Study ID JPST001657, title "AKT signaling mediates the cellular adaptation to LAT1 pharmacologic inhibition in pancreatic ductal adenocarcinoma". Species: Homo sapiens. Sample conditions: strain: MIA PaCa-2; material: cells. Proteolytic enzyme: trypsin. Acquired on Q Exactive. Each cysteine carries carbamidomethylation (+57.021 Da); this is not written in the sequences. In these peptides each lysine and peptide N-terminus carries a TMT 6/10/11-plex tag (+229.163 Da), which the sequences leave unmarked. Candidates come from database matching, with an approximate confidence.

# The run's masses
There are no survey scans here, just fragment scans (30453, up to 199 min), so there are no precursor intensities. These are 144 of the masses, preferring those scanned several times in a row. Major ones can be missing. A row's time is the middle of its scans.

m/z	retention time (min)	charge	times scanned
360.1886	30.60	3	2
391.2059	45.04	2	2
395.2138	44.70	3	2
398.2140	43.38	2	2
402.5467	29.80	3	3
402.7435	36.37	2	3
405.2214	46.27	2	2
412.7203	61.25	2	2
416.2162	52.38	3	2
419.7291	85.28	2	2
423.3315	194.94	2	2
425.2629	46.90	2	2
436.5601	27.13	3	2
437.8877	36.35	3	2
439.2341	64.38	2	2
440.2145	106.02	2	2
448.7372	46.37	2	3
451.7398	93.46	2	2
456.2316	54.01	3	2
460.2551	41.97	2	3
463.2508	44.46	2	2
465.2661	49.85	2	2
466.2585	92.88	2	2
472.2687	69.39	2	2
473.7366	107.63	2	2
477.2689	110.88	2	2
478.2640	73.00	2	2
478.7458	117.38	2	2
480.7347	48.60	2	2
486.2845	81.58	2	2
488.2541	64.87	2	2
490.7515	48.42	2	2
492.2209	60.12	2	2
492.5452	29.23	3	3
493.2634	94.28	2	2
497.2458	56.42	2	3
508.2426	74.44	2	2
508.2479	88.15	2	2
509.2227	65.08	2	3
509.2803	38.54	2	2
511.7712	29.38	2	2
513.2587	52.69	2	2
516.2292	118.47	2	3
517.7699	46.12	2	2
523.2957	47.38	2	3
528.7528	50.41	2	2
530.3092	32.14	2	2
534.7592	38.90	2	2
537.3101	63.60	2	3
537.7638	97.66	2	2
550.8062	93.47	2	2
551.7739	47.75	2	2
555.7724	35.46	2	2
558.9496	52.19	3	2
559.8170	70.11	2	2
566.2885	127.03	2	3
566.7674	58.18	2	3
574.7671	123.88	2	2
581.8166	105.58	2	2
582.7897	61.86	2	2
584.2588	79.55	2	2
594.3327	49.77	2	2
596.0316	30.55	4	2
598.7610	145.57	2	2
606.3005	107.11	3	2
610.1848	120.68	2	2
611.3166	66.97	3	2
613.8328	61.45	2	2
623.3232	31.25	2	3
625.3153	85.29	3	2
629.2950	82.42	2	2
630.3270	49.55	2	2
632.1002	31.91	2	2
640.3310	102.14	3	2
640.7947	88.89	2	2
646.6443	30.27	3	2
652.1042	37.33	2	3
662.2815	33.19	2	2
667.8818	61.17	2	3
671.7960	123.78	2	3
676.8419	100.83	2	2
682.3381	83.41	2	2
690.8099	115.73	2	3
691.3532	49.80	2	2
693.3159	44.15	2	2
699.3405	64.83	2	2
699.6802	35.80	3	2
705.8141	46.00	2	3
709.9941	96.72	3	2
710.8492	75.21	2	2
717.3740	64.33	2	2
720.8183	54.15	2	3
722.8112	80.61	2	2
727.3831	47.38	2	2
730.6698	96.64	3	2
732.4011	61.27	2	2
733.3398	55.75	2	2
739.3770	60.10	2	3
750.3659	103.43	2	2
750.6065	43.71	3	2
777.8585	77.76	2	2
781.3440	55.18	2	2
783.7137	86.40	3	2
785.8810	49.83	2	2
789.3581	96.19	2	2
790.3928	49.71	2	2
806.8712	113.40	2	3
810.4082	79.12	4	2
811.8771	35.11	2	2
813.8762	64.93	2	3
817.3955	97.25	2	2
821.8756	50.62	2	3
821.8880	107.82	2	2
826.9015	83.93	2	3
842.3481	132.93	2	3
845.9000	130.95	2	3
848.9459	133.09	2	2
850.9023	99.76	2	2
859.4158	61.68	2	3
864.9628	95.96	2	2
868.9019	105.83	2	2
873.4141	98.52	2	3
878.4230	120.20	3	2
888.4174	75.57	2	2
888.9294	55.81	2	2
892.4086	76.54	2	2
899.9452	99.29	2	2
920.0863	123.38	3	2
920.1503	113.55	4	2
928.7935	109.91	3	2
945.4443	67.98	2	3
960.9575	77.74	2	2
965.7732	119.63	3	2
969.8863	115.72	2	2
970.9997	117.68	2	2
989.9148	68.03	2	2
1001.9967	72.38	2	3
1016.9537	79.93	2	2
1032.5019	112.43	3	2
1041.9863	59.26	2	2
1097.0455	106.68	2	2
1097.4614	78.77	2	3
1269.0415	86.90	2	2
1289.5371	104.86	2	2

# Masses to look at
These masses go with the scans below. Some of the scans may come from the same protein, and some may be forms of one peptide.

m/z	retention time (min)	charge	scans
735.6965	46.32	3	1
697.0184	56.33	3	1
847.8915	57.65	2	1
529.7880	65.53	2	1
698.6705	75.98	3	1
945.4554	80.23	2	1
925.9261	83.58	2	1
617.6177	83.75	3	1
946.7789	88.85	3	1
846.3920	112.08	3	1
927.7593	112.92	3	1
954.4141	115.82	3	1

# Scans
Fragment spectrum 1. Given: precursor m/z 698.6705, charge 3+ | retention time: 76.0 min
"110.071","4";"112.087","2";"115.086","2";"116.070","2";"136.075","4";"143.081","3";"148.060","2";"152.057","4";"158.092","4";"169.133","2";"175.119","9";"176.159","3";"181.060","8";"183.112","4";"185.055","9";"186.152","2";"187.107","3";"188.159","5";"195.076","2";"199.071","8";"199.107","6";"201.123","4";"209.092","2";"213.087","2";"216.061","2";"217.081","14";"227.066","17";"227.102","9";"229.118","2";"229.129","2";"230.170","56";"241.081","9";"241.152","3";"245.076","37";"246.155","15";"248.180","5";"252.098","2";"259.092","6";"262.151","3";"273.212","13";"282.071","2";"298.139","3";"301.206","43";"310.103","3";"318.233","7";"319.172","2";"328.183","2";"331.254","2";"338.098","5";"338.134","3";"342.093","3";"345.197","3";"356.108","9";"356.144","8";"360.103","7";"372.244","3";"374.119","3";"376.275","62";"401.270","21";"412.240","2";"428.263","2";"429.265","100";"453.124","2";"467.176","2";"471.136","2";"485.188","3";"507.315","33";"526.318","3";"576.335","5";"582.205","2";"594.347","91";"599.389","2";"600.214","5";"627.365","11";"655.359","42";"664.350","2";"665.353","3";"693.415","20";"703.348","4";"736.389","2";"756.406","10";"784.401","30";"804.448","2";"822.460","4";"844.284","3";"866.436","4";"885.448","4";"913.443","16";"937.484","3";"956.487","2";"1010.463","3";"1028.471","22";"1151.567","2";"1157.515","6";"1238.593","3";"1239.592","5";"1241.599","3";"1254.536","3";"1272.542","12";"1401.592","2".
Fragment annotation: 187.11 VS internal | 199.11 PE-CO internal | 201.12 EV-CO internal | 209.09 PE-H2O internal | 217.08 ED-CO internal | 227.07 ED-H2O internal | 227.10 PE internal | 229.12 EV internal | 230.17 whole tag | 241.08 EE-H2O internal | 245.08 ED internal | 259.09 EE internal | 273.21 a1 | 301.21 b1 | 338.13 PEE-H2O internal | 342.09 DED-H2O internal | 356.11 EED-H2O internal | 356.14 PEE internal | 360.10 DED internal | 374.12 EED internal | 376.28 y1 | 401.27 a2 | 412.24 b2-NH3 | 429.27 b2 | 485.19 PEEE internal | 507.32 y2 | 526.32 b3 | 576.34 y3-H2O | 594.35 y3 | 600.21 PEEED internal | 627.37 a4 | 655.36 b4 | 693.42 y4 | 756.41 a5 | 784.40 b5 | 804.45 y5-H2O | 822.46 y5 | 885.45 a6 | 913.44 b6 | 937.48 y6 | 1010.46 b7-H2O | 1028.47 b7 | 1157.52 b8 | 1254.54 b9-H2O | 1272.54 b9 | 1401.59 b10
Proposed peptide: AQPEEEDEDEVSMK
Estimated probability: 99%
Competing matches: n/a
From: FK506-binding protein 15 (FKBP15, Q5T1M5)

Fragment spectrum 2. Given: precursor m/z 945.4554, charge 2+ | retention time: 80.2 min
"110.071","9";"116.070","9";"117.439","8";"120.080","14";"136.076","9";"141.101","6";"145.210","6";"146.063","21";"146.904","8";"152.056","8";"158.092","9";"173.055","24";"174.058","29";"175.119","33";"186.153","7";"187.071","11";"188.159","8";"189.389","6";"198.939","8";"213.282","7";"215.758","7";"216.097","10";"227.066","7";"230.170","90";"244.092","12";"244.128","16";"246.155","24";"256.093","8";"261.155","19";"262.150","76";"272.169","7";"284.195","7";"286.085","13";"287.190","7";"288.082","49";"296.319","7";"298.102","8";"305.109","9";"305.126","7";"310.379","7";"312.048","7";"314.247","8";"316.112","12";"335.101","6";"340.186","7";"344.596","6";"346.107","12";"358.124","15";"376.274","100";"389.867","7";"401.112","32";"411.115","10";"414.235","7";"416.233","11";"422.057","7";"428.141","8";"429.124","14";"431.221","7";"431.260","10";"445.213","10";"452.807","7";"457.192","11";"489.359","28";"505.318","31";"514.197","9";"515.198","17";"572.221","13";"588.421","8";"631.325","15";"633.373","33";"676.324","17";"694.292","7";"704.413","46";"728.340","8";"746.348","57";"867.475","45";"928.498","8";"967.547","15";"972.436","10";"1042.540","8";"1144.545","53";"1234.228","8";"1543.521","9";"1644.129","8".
Fragment annotation: 158.09 y1-NH3 | 175.12 y1 | 216.10 GGT internal | 230.17 whole tag | 244.09 EGG internal | 262.15 y2 | 287.19 b1 | 298.10 EGE-H2O internal | 316.11 EGE internal | 340.19 PEL internal | 416.23 b2 | 631.33 b5 | 676.32 y6 | 728.34 b6-H2O | 746.35 b6 | 972.44 b8 | 1144.55 y10
Proposed peptide: GEGGTDPELEGELDSR
Estimated probability: 80%
Competing matches: n/a
From: Anaphase-promoting complex subunit 2 (ANAPC2, Q9UJX6), if the peptide is right

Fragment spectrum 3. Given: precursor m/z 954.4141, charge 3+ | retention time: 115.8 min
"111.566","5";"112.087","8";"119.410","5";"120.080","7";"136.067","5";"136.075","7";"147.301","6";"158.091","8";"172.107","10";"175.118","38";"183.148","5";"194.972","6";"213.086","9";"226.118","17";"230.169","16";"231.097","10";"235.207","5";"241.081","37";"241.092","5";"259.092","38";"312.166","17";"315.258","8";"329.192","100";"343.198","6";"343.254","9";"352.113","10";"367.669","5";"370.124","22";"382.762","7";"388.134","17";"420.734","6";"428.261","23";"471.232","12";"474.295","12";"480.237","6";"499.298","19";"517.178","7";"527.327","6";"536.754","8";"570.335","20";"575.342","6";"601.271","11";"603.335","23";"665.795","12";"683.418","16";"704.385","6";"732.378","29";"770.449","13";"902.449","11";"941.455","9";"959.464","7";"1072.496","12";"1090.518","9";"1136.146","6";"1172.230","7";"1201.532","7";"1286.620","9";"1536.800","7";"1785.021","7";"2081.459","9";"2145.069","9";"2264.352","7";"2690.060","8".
Fragment annotation: 112.09 Imm-R-NH3 | 158.09 y1-NH3 | 175.12 y1 | 230.17 whole tag | 231.10 EE-CO internal | 241.08 EE-H2O internal | 259.09 EE internal | 312.17 y3-NH3 | 315.26 a1 | 329.19 y3 | 343.20 SIAA internal | 343.25 b1 | 370.12 EEE-H2O internal | 388.13 EEE internal | 428.26 y4 | 474.30 b2 | 499.30 y5 | 517.18 EEEE internal | 570.34 y6 | 575.34 a3 | 603.34 b3 | 683.42 y7 | 704.39 a4 | 732.38 b4 | 770.45 y8 | 902.45 b6-H3PO4 | 959.46 b7-H3PO4 | 1090.52 b8-H3PO4 | 1286.62 y12
Proposed peptide: IMEET[Phospho]SGMEEEEEEESIAAVPGR
Estimated probability: 65%
Competing matches: IMEETS[Phospho]GMEEEEEEESIAAVPGR 35%
From: Bromodomain adjacent to zinc finger domain protein 2A (BAZ2A, Q9UIF9)

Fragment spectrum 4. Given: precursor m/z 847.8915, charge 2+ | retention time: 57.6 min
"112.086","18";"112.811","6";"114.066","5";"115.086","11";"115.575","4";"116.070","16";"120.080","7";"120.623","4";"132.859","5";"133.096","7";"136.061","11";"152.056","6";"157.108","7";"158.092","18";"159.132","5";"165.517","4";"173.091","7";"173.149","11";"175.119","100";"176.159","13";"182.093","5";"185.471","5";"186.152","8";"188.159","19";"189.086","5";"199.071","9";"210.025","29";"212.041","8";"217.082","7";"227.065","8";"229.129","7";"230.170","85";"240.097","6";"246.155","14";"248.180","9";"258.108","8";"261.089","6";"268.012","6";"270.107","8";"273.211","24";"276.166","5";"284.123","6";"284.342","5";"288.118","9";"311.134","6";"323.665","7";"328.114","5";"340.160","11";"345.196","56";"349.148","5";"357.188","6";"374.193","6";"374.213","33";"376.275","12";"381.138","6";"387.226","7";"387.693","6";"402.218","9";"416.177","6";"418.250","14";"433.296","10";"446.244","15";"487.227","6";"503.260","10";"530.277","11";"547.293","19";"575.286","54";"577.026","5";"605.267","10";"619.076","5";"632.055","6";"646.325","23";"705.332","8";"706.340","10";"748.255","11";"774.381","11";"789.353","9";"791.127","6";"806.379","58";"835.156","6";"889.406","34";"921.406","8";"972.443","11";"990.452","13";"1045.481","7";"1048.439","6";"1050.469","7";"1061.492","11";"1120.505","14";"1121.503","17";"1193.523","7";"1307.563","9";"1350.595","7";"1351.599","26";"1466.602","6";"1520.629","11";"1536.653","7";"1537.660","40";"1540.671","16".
Fragment annotation: 112.09 Imm-R-NH3 | 157.11 y1-H2O | 158.09 y1-NH3 | 173.09 TA internal | 175.12 y1 | 189.09 DT-CO internal | 199.07 DT-H2O internal | 217.08 DT internal | 229.13 y2-NH3 | 230.17 whole tag | 240.10 EQ-H2O internal | 246.16 y2 | 258.11 EQ internal | 261.09 ME internal | 270.11 DTA-H2O internal | 288.12 DTA internal | 345.20 b1 | 357.19 y3-NH3 | 374.21 y3 | 416.18 AQDT internal | 418.25 a2 | 446.24 b2 | 503.26 y4 | 547.29 a3 | 575.29 b3 | 646.33 b4 | 705.33 y6 | 774.38 b5 | 789.35 y7-NH3 | 806.38 y7 | 889.41 b6 | 921.41 y8 | 972.44 b7-H2O | 990.45 b7 | 1061.49 b8 | 1120.51 y10 | 1121.50 y10+i | 1350.60 y12
Proposed peptide: DTEAQDTAMEQAR
Estimated probability: 90%
Competing matches: n/a
From: HAUS augmin-like complex subunit 5 (HAUS5, O94927)

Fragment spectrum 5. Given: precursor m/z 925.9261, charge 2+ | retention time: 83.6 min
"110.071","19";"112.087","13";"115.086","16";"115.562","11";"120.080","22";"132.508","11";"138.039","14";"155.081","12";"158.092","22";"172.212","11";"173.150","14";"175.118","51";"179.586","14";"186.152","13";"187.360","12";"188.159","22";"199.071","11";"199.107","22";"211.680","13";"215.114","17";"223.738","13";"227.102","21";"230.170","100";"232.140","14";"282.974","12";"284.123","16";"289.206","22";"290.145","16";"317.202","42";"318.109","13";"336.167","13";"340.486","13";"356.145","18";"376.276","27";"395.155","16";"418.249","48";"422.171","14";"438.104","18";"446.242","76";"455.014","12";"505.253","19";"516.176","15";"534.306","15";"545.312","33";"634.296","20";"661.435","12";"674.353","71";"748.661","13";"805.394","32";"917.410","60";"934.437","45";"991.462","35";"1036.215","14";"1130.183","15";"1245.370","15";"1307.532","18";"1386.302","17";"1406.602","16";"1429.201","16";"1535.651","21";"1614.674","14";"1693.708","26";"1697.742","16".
Fragment annotation: 112.09 Imm-R-NH3 | 155.08 GP internal | 158.09 y1-NH3 | 175.12 y1 | 199.11 PE-CO internal | 215.11 y2-NH3 | 227.10 PE internal | 230.17 whole tag | 232.14 y2 | 284.12 EGP internal | 289.21 a1 | 317.20 b1 | 318.11 MEG internal | 356.15 PEE internal | 418.25 a2 | 446.24 b2 | 505.25 y4 | 516.18 PEEC internal | 545.31 b3 | 634.30 y5 | 674.35 b4 | 805.39 b5 | 917.41 y8 | 934.44 b6 | 991.46 b7
Proposed peptide: SEVEMEGPEECLGR
Estimated probability: 99%
Competing matches: n/a
From: Bromodomain adjacent to zinc finger domain protein 2A (BAZ2A, Q9UIF9)

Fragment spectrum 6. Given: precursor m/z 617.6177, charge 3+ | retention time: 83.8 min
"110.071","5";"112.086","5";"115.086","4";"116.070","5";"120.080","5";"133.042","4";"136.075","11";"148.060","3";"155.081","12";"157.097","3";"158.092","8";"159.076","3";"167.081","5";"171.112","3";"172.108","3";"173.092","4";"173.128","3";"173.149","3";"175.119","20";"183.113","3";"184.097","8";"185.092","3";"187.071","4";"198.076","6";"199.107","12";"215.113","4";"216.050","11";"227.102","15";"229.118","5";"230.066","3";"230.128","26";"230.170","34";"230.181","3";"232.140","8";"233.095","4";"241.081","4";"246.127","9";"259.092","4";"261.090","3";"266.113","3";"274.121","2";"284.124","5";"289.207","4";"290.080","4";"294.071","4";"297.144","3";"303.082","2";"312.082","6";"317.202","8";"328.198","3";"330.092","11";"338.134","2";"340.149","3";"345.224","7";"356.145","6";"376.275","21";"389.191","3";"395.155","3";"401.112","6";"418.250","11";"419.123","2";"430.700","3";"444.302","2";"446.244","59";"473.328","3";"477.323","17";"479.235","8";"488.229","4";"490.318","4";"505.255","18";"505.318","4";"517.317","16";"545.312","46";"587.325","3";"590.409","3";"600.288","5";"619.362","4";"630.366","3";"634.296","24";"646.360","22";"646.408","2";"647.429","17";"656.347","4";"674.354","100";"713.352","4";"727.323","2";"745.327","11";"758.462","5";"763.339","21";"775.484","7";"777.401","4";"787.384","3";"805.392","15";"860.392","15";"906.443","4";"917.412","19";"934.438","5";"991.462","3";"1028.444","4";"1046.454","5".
Same neutral mass as scan 5, at another charge and at about the same time. Recurring here: scan 5's b5, b6, b7, y1, y2, y4, y5 and y8.
Fragment annotation: 112.09 Imm-R-NH3 | 133.04 Imm-C(cam) | 155.08 GP internal | 158.09 y1-NH3 | 159.08 EG-CO internal | 171.11 LG internal | 175.12 y1 | 187.07 EG internal | 199.11 PE-CO internal | 215.11 y2-NH3 | 227.10 PE internal | 229.12 EV internal | 230.17 whole tag | 232.14 y2 | 233.10 EM-CO internal | 241.08 EE-H2O internal | 246.13 CL-CO internal | 259.09 EE internal | 261.09 EM internal | 266.11 EGP-H2O internal | 274.12 CL internal | 284.12 EGP internal | 289.21 a1 | 290.08 EC internal | 317.20 b1 | 328.20 y3-NH3 | 338.13 PEE-H2O internal | 345.22 y3 | 356.15 PEE internal | 401.11 EEC-H2O internal | 418.25 a2 | 419.12 EEC internal | 430.70 y7²⁺ | 446.24 b2 | 488.23 y4-NH3 | 505.26 y4 | 517.32 a3 | 545.31 b3 | 634.30 y5 | 646.36 a4 | 656.35 b4-H2O | 674.35 b4 | 745.33 y6-H2O | 763.34 y6 | 777.40 a5 | 787.38 b5-H2O | 805.39 b5 | 860.39 y7 | 906.44 a6 | 917.41 y8 | 934.44 b6 | 991.46 b7 | 1028.44 y9-H2O | 1046.45 y9
Proposed peptide: SEVEMEGPEECLGR
Estimated probability: 99%
Competing matches: n/a
From: Bromodomain adjacent to zinc finger domain protein 2A (BAZ2A, Q9UIF9)

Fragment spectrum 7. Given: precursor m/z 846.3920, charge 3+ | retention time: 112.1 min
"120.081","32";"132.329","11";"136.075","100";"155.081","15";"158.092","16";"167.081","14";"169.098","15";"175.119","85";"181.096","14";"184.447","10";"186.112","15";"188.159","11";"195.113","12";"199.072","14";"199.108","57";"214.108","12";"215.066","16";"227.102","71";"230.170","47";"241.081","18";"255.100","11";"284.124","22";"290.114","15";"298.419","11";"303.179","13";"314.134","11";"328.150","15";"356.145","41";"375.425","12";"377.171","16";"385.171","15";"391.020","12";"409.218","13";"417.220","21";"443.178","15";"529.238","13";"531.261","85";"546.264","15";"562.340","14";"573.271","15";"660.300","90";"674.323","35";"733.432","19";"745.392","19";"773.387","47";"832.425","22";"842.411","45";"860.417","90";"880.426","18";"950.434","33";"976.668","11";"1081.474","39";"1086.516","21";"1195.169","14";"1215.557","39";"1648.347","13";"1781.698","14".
Fragment annotation: 120.08 Imm-F | 158.09 y1-NH3 | 175.12 y1 | 199.11 PE-CO internal | 227.10 PE internal | 230.17 whole tag | 303.18 y2 | 314.13 SPE internal | 356.15 PEE internal | 417.22 y3 | 443.18 SPEE internal | 529.24 y4-NH3 | 531.26 b3 | 546.26 y4 | 660.30 b4 | 674.32 y5 | 745.39 a5 | 773.39 b5 | 832.43 a6 | 842.41 b6-H2O | 860.42 b6 | 950.43 y7 | 1081.47 y8 | 1086.52 b8 | 1215.56 b9
Proposed peptide: GEDELSPEEIQMFEQENQR
Estimated probability: 99%
Competing matches: n/a
From: Syntaxin-18 (STX18, Q9P2W9)

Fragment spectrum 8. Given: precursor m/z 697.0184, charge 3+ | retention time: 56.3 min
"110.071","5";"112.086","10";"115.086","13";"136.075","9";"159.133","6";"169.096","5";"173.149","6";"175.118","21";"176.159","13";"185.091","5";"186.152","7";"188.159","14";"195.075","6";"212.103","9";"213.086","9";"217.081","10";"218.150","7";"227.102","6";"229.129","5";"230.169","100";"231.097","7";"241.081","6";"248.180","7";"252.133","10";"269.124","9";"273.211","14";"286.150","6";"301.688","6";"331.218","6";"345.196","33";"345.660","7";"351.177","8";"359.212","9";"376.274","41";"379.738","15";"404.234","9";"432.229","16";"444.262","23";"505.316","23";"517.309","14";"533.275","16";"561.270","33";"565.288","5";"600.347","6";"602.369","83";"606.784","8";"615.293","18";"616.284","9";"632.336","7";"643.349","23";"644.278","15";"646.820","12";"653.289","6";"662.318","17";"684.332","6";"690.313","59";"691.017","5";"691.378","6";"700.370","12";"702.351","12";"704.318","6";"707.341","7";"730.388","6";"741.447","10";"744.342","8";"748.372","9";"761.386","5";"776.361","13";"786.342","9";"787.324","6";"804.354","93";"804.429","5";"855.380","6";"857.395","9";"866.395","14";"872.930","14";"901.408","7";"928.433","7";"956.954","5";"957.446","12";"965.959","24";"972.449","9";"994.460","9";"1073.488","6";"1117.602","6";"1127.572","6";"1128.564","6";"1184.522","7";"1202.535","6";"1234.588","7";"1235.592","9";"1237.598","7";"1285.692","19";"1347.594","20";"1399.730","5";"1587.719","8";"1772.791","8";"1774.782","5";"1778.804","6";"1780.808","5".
Fragment annotation: 112.09 Imm-R-NH3 | 169.10 PA internal | 212.10 NP internal | 213.09 TE-H2O internal | 217.08 SE internal | 227.10 PE internal | 230.17 whole tag | 231.10 TE internal | 286.15 ER internal | 301.69 y3²⁺ | 345.20 b1 | 376.27 y1 | 379.74 y4²⁺ | 404.23 a2 | 432.23 b2 | 444.26 y5²⁺ | 505.32 y2 | 533.28 a3 | 561.27 b3 | 602.37 y3 | 643.35 y9²⁺ | 662.32 a4 | 684.33 PATEER internal | 690.31 b4 | 691.02 precursor-H2O³⁺ | 700.37 y10²⁺ | 741.45 y4-NH3 | 744.34 b11²⁺ | 776.36 a5 | 786.34 b5-H2O | 787.32 b5-NH3 | 804.35 b5 | 857.40 b13²⁺ | 872.93 y13²⁺ | 901.41 b6 | 972.45 b7 | 1073.49 b8 | 1117.60 y7 | 1184.52 b9-H2O | 1202.54 b9 | 1285.69 y9 | 1399.73 y10
Proposed peptide: DSEENPATEERPEK
Estimated probability: 99%
Competing matches: n/a
From: Syntaxin-18 (STX18, Q9P2W9)

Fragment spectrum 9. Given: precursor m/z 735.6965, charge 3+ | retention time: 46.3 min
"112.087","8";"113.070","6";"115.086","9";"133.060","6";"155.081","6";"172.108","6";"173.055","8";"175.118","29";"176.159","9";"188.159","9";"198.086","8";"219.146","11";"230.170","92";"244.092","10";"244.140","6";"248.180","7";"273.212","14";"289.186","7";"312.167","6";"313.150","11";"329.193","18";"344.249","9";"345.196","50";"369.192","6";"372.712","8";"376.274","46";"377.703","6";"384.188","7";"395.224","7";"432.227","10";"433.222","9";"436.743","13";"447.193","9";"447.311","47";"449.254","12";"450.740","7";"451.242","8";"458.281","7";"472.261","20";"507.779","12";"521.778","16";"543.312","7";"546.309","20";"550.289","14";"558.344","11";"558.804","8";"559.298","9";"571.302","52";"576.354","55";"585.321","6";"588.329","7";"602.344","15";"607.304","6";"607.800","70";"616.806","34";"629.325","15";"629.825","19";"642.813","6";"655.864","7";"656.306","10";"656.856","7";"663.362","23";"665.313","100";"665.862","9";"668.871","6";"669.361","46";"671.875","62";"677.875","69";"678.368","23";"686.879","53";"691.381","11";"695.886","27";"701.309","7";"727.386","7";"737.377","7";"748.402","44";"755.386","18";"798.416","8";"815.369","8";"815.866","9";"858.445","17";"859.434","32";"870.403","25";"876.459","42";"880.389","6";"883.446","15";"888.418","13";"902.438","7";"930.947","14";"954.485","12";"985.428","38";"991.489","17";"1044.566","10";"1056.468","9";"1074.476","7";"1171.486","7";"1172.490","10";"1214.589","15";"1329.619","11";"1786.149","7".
Fragment annotation: 112.09 Imm-R-NH3 | 173.06 GD internal | 230.17 whole tag | 244.09 N[Deamidated]Q internal | 244.14 SR internal | 313.15 PSQ internal | 345.20 b1 | 376.27 y1 | 377.70 b5-H2O²⁺ | 384.19 PSQA internal | 432.23 b2 | 447.31 y2 | 450.74 b6²⁺ | 521.78 b8²⁺ | 550.29 b9²⁺ | 558.34 y3-H2O | 571.30 b3-NH3 | 576.35 y3 | 588.33 b3 | 607.80 b10²⁺ | 656.31 b11-H2O²⁺ | 665.31 b11²⁺ | 691.38 y4 | 748.40 y5 | 755.39 b5-NH3 | 815.37 b14²⁺ | 815.87 b14²⁺+i | 858.45 y6-H2O | 859.43 y6-NH3 | 876.46 y6 | 883.45 b6-NH3 | 930.95 y16²⁺ | 954.49 b7-NH3 | 991.49 y7 | 1214.59 b10 | 1329.62 b11
Proposed peptide: DSRPSQAAGDN[Deamidated]QGDEAK
Estimated probability: 99%
Competing matches: n/a
From: Thyroid hormone receptor-associated protein 3 (THRAP3, Q9Y2W1)

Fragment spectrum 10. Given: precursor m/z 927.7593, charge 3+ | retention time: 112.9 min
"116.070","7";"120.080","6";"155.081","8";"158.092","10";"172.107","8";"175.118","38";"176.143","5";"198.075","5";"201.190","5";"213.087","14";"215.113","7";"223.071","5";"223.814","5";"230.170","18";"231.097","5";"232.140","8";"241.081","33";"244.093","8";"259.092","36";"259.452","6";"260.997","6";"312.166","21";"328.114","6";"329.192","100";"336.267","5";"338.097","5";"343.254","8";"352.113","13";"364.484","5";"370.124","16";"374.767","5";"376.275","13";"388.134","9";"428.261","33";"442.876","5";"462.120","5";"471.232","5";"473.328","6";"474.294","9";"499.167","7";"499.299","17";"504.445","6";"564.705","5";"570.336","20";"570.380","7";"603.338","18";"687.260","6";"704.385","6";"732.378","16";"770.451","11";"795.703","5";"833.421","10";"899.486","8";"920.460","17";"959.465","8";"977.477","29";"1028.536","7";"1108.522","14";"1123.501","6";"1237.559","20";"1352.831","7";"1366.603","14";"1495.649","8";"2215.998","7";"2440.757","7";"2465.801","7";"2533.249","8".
Fragment annotation: 155.08 PG internal | 158.09 y1-NH3 | 175.12 y1 | 213.09 ET-H2O internal | 215.11 y2-NH3 | 230.17 whole tag | 231.10 ET internal | 232.14 y2 | 241.08 EE-H2O internal | 259.09 EE internal | 312.17 y3-NH3 | 329.19 y3 | 343.25 b1 | 370.12 EEE-H2O internal | 388.13 EEE internal | 428.26 y4 | 474.29 b2 | 499.30 y5 | 570.34 y6 | 603.34 b3 | 704.39 a4 | 732.38 b4 | 770.45 y8 | 833.42 b5 | 899.49 y9 | 920.46 b6 | 959.47 b7-H2O | 977.48 b7 | 1028.54 y10 | 1108.52 b8 | 1237.56 b9 | 1366.60 b10 | 1495.65 b11
Proposed peptide: IMEETSGMEEEEEEESIAAVPGR
Estimated probability: 99%
Competing matches: n/a
From: Bromodomain adjacent to zinc finger domain protein 2A (BAZ2A, Q9UIF9)

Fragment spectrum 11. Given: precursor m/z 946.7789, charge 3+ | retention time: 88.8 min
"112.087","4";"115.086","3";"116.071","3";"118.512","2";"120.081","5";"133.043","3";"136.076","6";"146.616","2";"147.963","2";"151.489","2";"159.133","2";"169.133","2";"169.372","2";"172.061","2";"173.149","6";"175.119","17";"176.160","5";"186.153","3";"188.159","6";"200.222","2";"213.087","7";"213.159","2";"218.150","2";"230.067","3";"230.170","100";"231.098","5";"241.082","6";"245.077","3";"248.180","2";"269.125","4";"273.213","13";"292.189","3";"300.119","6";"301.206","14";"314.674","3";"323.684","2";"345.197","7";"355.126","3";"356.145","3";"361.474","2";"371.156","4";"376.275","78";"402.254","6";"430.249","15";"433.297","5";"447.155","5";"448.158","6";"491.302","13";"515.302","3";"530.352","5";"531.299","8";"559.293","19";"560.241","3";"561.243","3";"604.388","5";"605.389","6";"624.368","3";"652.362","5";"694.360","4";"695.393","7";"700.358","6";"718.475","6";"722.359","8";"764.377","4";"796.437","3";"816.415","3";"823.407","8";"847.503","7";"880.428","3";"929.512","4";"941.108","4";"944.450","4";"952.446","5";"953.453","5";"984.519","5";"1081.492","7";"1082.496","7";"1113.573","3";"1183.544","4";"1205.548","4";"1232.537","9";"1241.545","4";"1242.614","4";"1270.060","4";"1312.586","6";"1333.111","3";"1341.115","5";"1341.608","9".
Fragment annotation: 112.09 Imm-R-NH3 | 120.08 Imm-F | 136.08 Imm-Y | 230.17 whole tag | 273.21 a1 | 301.21 b1 | 376.28 y1 | 402.25 a2 | 430.25 b2 | 491.30 y2 | 531.30 a3 | 559.29 b3 | 694.36 a4 | 695.39 y4 | 722.36 b4 | 764.38 y11²⁺ | 796.44 y5 | 823.41 b5 | 941.11 precursor-NH3³⁺ | 952.45 b6 | 953.45 b6+i | 984.52 y7 | 1081.49 b7 | 1082.50 b7+i | 1113.57 y8 | 1242.61 y9
Proposed peptide: AEEYTEETEEREESTTGFDK
Estimated probability: 99%
Competing matches: n/a
From: Thyroid hormone receptor-associated protein 3 (THRAP3, Q9Y2W1)

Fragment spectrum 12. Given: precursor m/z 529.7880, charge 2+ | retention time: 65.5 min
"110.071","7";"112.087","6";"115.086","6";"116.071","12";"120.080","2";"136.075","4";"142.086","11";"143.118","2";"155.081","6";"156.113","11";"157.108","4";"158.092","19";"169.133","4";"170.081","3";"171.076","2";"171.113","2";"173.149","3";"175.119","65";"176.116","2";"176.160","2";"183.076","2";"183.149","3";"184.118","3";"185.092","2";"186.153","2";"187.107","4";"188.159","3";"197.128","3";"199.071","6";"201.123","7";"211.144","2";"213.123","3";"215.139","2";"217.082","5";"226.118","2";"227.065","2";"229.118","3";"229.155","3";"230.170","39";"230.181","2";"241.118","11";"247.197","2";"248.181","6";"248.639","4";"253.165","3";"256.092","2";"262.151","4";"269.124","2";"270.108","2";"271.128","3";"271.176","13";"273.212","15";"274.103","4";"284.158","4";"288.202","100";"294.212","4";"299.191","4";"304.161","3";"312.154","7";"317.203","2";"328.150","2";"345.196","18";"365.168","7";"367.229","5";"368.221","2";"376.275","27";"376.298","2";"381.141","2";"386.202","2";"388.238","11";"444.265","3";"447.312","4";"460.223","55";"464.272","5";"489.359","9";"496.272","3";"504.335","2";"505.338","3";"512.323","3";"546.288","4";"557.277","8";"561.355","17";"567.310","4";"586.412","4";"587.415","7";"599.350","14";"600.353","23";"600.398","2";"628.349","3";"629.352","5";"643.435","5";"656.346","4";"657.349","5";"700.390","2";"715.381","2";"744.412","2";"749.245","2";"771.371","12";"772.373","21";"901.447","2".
Fragment annotation: 112.09 Imm-R-NH3 | 157.11 y1-H2O | 158.09 y1-NH3 | 169.13 PV-CO internal | 175.12 y1 | 197.13 PV internal | 201.12 DL-CO internal | 229.12 DL internal | 230.17 whole tag | 271.18 y2-NH3 | 288.20 y2 | 312.15 DPV internal | 317.20 a1 | 345.20 b1 | 386.20 y3-NH3 | 460.22 b2 | 557.28 b3 | 599.35 y5 | 628.35 a4 | 656.35 b4 | 771.37 b5
Proposed peptide: DDPVDLR
Estimated probability: 98%
Competing matches: n/a
From: Thyroid hormone receptor-associated protein 3 (THRAP3, Q9Y2W1)

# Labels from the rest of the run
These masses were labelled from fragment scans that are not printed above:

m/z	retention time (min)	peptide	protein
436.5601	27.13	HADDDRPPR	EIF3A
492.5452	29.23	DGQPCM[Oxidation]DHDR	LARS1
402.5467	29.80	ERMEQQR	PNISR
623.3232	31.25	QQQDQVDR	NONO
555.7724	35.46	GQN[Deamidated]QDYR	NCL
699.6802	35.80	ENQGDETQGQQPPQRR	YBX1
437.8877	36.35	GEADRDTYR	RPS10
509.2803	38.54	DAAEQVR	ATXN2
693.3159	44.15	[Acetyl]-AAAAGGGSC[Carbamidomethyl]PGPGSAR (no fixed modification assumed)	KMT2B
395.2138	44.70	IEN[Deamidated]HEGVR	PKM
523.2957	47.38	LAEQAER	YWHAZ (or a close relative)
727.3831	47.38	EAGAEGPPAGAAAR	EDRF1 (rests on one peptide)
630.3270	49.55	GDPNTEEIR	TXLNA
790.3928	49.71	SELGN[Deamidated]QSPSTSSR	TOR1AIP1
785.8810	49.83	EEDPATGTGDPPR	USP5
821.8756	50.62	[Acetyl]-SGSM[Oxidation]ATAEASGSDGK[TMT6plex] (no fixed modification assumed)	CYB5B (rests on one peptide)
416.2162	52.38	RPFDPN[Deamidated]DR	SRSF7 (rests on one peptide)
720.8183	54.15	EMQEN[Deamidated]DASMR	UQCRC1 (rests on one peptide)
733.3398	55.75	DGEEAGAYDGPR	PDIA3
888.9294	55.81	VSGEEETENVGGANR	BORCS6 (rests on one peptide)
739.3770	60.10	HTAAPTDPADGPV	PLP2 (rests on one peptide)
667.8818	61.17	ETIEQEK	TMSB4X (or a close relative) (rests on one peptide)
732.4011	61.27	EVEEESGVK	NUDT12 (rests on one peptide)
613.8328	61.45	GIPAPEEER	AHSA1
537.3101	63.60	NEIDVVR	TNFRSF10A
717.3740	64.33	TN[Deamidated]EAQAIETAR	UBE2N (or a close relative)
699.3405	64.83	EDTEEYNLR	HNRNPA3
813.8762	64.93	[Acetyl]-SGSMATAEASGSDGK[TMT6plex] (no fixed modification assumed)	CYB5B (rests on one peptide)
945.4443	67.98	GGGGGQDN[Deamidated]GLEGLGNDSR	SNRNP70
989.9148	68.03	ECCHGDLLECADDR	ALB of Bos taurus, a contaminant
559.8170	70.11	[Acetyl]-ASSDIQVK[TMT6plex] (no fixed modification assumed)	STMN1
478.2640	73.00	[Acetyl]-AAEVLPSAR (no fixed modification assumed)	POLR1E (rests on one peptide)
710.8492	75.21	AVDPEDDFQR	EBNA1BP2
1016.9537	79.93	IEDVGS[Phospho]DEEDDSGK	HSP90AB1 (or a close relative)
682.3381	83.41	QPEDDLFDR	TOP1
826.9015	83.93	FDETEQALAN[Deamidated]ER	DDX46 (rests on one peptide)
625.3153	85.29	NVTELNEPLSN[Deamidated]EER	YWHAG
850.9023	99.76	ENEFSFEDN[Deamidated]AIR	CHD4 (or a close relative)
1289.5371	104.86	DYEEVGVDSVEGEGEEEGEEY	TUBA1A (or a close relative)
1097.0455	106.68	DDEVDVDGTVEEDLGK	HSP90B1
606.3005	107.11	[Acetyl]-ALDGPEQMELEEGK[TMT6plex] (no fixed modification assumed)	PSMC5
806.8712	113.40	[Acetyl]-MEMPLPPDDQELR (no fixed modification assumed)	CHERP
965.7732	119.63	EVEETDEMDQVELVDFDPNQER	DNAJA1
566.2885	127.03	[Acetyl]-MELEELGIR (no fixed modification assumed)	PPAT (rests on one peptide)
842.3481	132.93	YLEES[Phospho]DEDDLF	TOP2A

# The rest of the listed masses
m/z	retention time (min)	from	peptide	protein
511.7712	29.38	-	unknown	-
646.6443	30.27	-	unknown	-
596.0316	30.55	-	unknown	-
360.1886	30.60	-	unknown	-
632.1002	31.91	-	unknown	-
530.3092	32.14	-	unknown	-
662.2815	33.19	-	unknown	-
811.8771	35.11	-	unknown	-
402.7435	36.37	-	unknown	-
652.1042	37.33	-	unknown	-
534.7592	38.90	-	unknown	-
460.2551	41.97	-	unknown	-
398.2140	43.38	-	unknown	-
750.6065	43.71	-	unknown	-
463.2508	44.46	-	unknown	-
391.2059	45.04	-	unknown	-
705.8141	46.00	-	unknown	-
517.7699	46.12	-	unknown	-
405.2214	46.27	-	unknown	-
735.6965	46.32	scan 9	DSRPSQAAGDN[Deamidated]QGDEAK	THRAP3
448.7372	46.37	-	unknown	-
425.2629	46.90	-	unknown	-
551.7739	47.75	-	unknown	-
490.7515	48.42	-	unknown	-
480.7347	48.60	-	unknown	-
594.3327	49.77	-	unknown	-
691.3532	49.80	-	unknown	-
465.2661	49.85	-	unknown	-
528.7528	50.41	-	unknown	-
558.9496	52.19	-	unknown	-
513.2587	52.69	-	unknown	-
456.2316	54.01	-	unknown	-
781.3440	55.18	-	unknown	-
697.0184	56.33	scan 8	DSEENPATEERPEK	STX18
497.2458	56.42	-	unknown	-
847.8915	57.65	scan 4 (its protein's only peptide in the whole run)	DTEAQDTAMEQAR	HAUS5 (rests on one peptide)
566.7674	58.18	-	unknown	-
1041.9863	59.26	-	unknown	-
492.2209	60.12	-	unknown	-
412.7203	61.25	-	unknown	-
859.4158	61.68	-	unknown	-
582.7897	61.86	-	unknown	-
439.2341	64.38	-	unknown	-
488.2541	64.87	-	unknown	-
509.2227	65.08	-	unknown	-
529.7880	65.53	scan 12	DDPVDLR	THRAP3
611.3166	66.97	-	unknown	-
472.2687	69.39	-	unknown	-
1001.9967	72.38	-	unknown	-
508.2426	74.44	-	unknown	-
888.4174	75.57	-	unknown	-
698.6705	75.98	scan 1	AQPEEEDEDEVSMK	FKBP15
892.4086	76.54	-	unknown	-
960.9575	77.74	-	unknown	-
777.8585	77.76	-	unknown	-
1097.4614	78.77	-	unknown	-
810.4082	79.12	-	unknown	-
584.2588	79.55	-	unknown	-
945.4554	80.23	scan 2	GEGGTDPELEGELDSR (uncertain)	ANAPC2, if the peptide is right
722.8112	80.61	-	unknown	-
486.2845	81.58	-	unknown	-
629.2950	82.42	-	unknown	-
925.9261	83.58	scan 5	SEVEMEGPEECLGR	BAZ2A
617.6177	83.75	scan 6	SEVEMEGPEECLGR	BAZ2A
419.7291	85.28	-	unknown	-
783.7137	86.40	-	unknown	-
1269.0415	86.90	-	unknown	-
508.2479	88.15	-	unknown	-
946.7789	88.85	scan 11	AEEYTEETEEREESTTGFDK	THRAP3
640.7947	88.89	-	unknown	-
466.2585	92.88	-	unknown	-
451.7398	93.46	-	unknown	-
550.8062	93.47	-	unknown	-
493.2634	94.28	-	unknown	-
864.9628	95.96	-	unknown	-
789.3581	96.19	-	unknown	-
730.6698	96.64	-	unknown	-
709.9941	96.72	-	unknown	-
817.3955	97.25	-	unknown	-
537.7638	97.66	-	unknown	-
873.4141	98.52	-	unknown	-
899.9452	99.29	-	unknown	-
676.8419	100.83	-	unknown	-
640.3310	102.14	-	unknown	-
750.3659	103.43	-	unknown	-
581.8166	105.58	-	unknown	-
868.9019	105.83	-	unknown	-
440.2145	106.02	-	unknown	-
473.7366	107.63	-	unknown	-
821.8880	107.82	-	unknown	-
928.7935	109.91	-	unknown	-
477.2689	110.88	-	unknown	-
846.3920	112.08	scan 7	GEDELSPEEIQMFEQENQR	STX18
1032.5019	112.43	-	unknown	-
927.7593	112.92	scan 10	IMEETSGMEEEEEEESIAAVPGR	BAZ2A
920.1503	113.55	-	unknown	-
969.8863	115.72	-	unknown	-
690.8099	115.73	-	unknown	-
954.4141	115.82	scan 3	IMEET[Phospho]SGMEEEEEEESIAAVPGR (site uncertain)	BAZ2A
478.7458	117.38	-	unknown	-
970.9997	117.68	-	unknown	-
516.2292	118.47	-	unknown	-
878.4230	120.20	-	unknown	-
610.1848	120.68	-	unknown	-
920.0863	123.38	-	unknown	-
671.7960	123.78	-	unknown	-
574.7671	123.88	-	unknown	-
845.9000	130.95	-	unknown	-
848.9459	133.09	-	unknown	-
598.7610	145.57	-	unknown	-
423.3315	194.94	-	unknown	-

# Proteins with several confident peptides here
- Scans 3, 5, 6 and 10: 2 peptides of Bromodomain adjacent to zinc finger domain protein 2A (BAZ2A, Q9UIF9). These scans cover residues 1027-1040 and 1046-1068 of its 1905 residues.
- Scans 7 and 8: 2 peptides of Syntaxin-18 (STX18, Q9P2W9). These scans cover residues 193-206 and 223-241 of its 335 residues.
- Scans 9, 11 and 12: 3 peptides of Thyroid hormone receptor-associated protein 3 (THRAP3, Q9Y2W1). These scans cover residues 186-202, 712-718 and 792-811 of its 955 residues.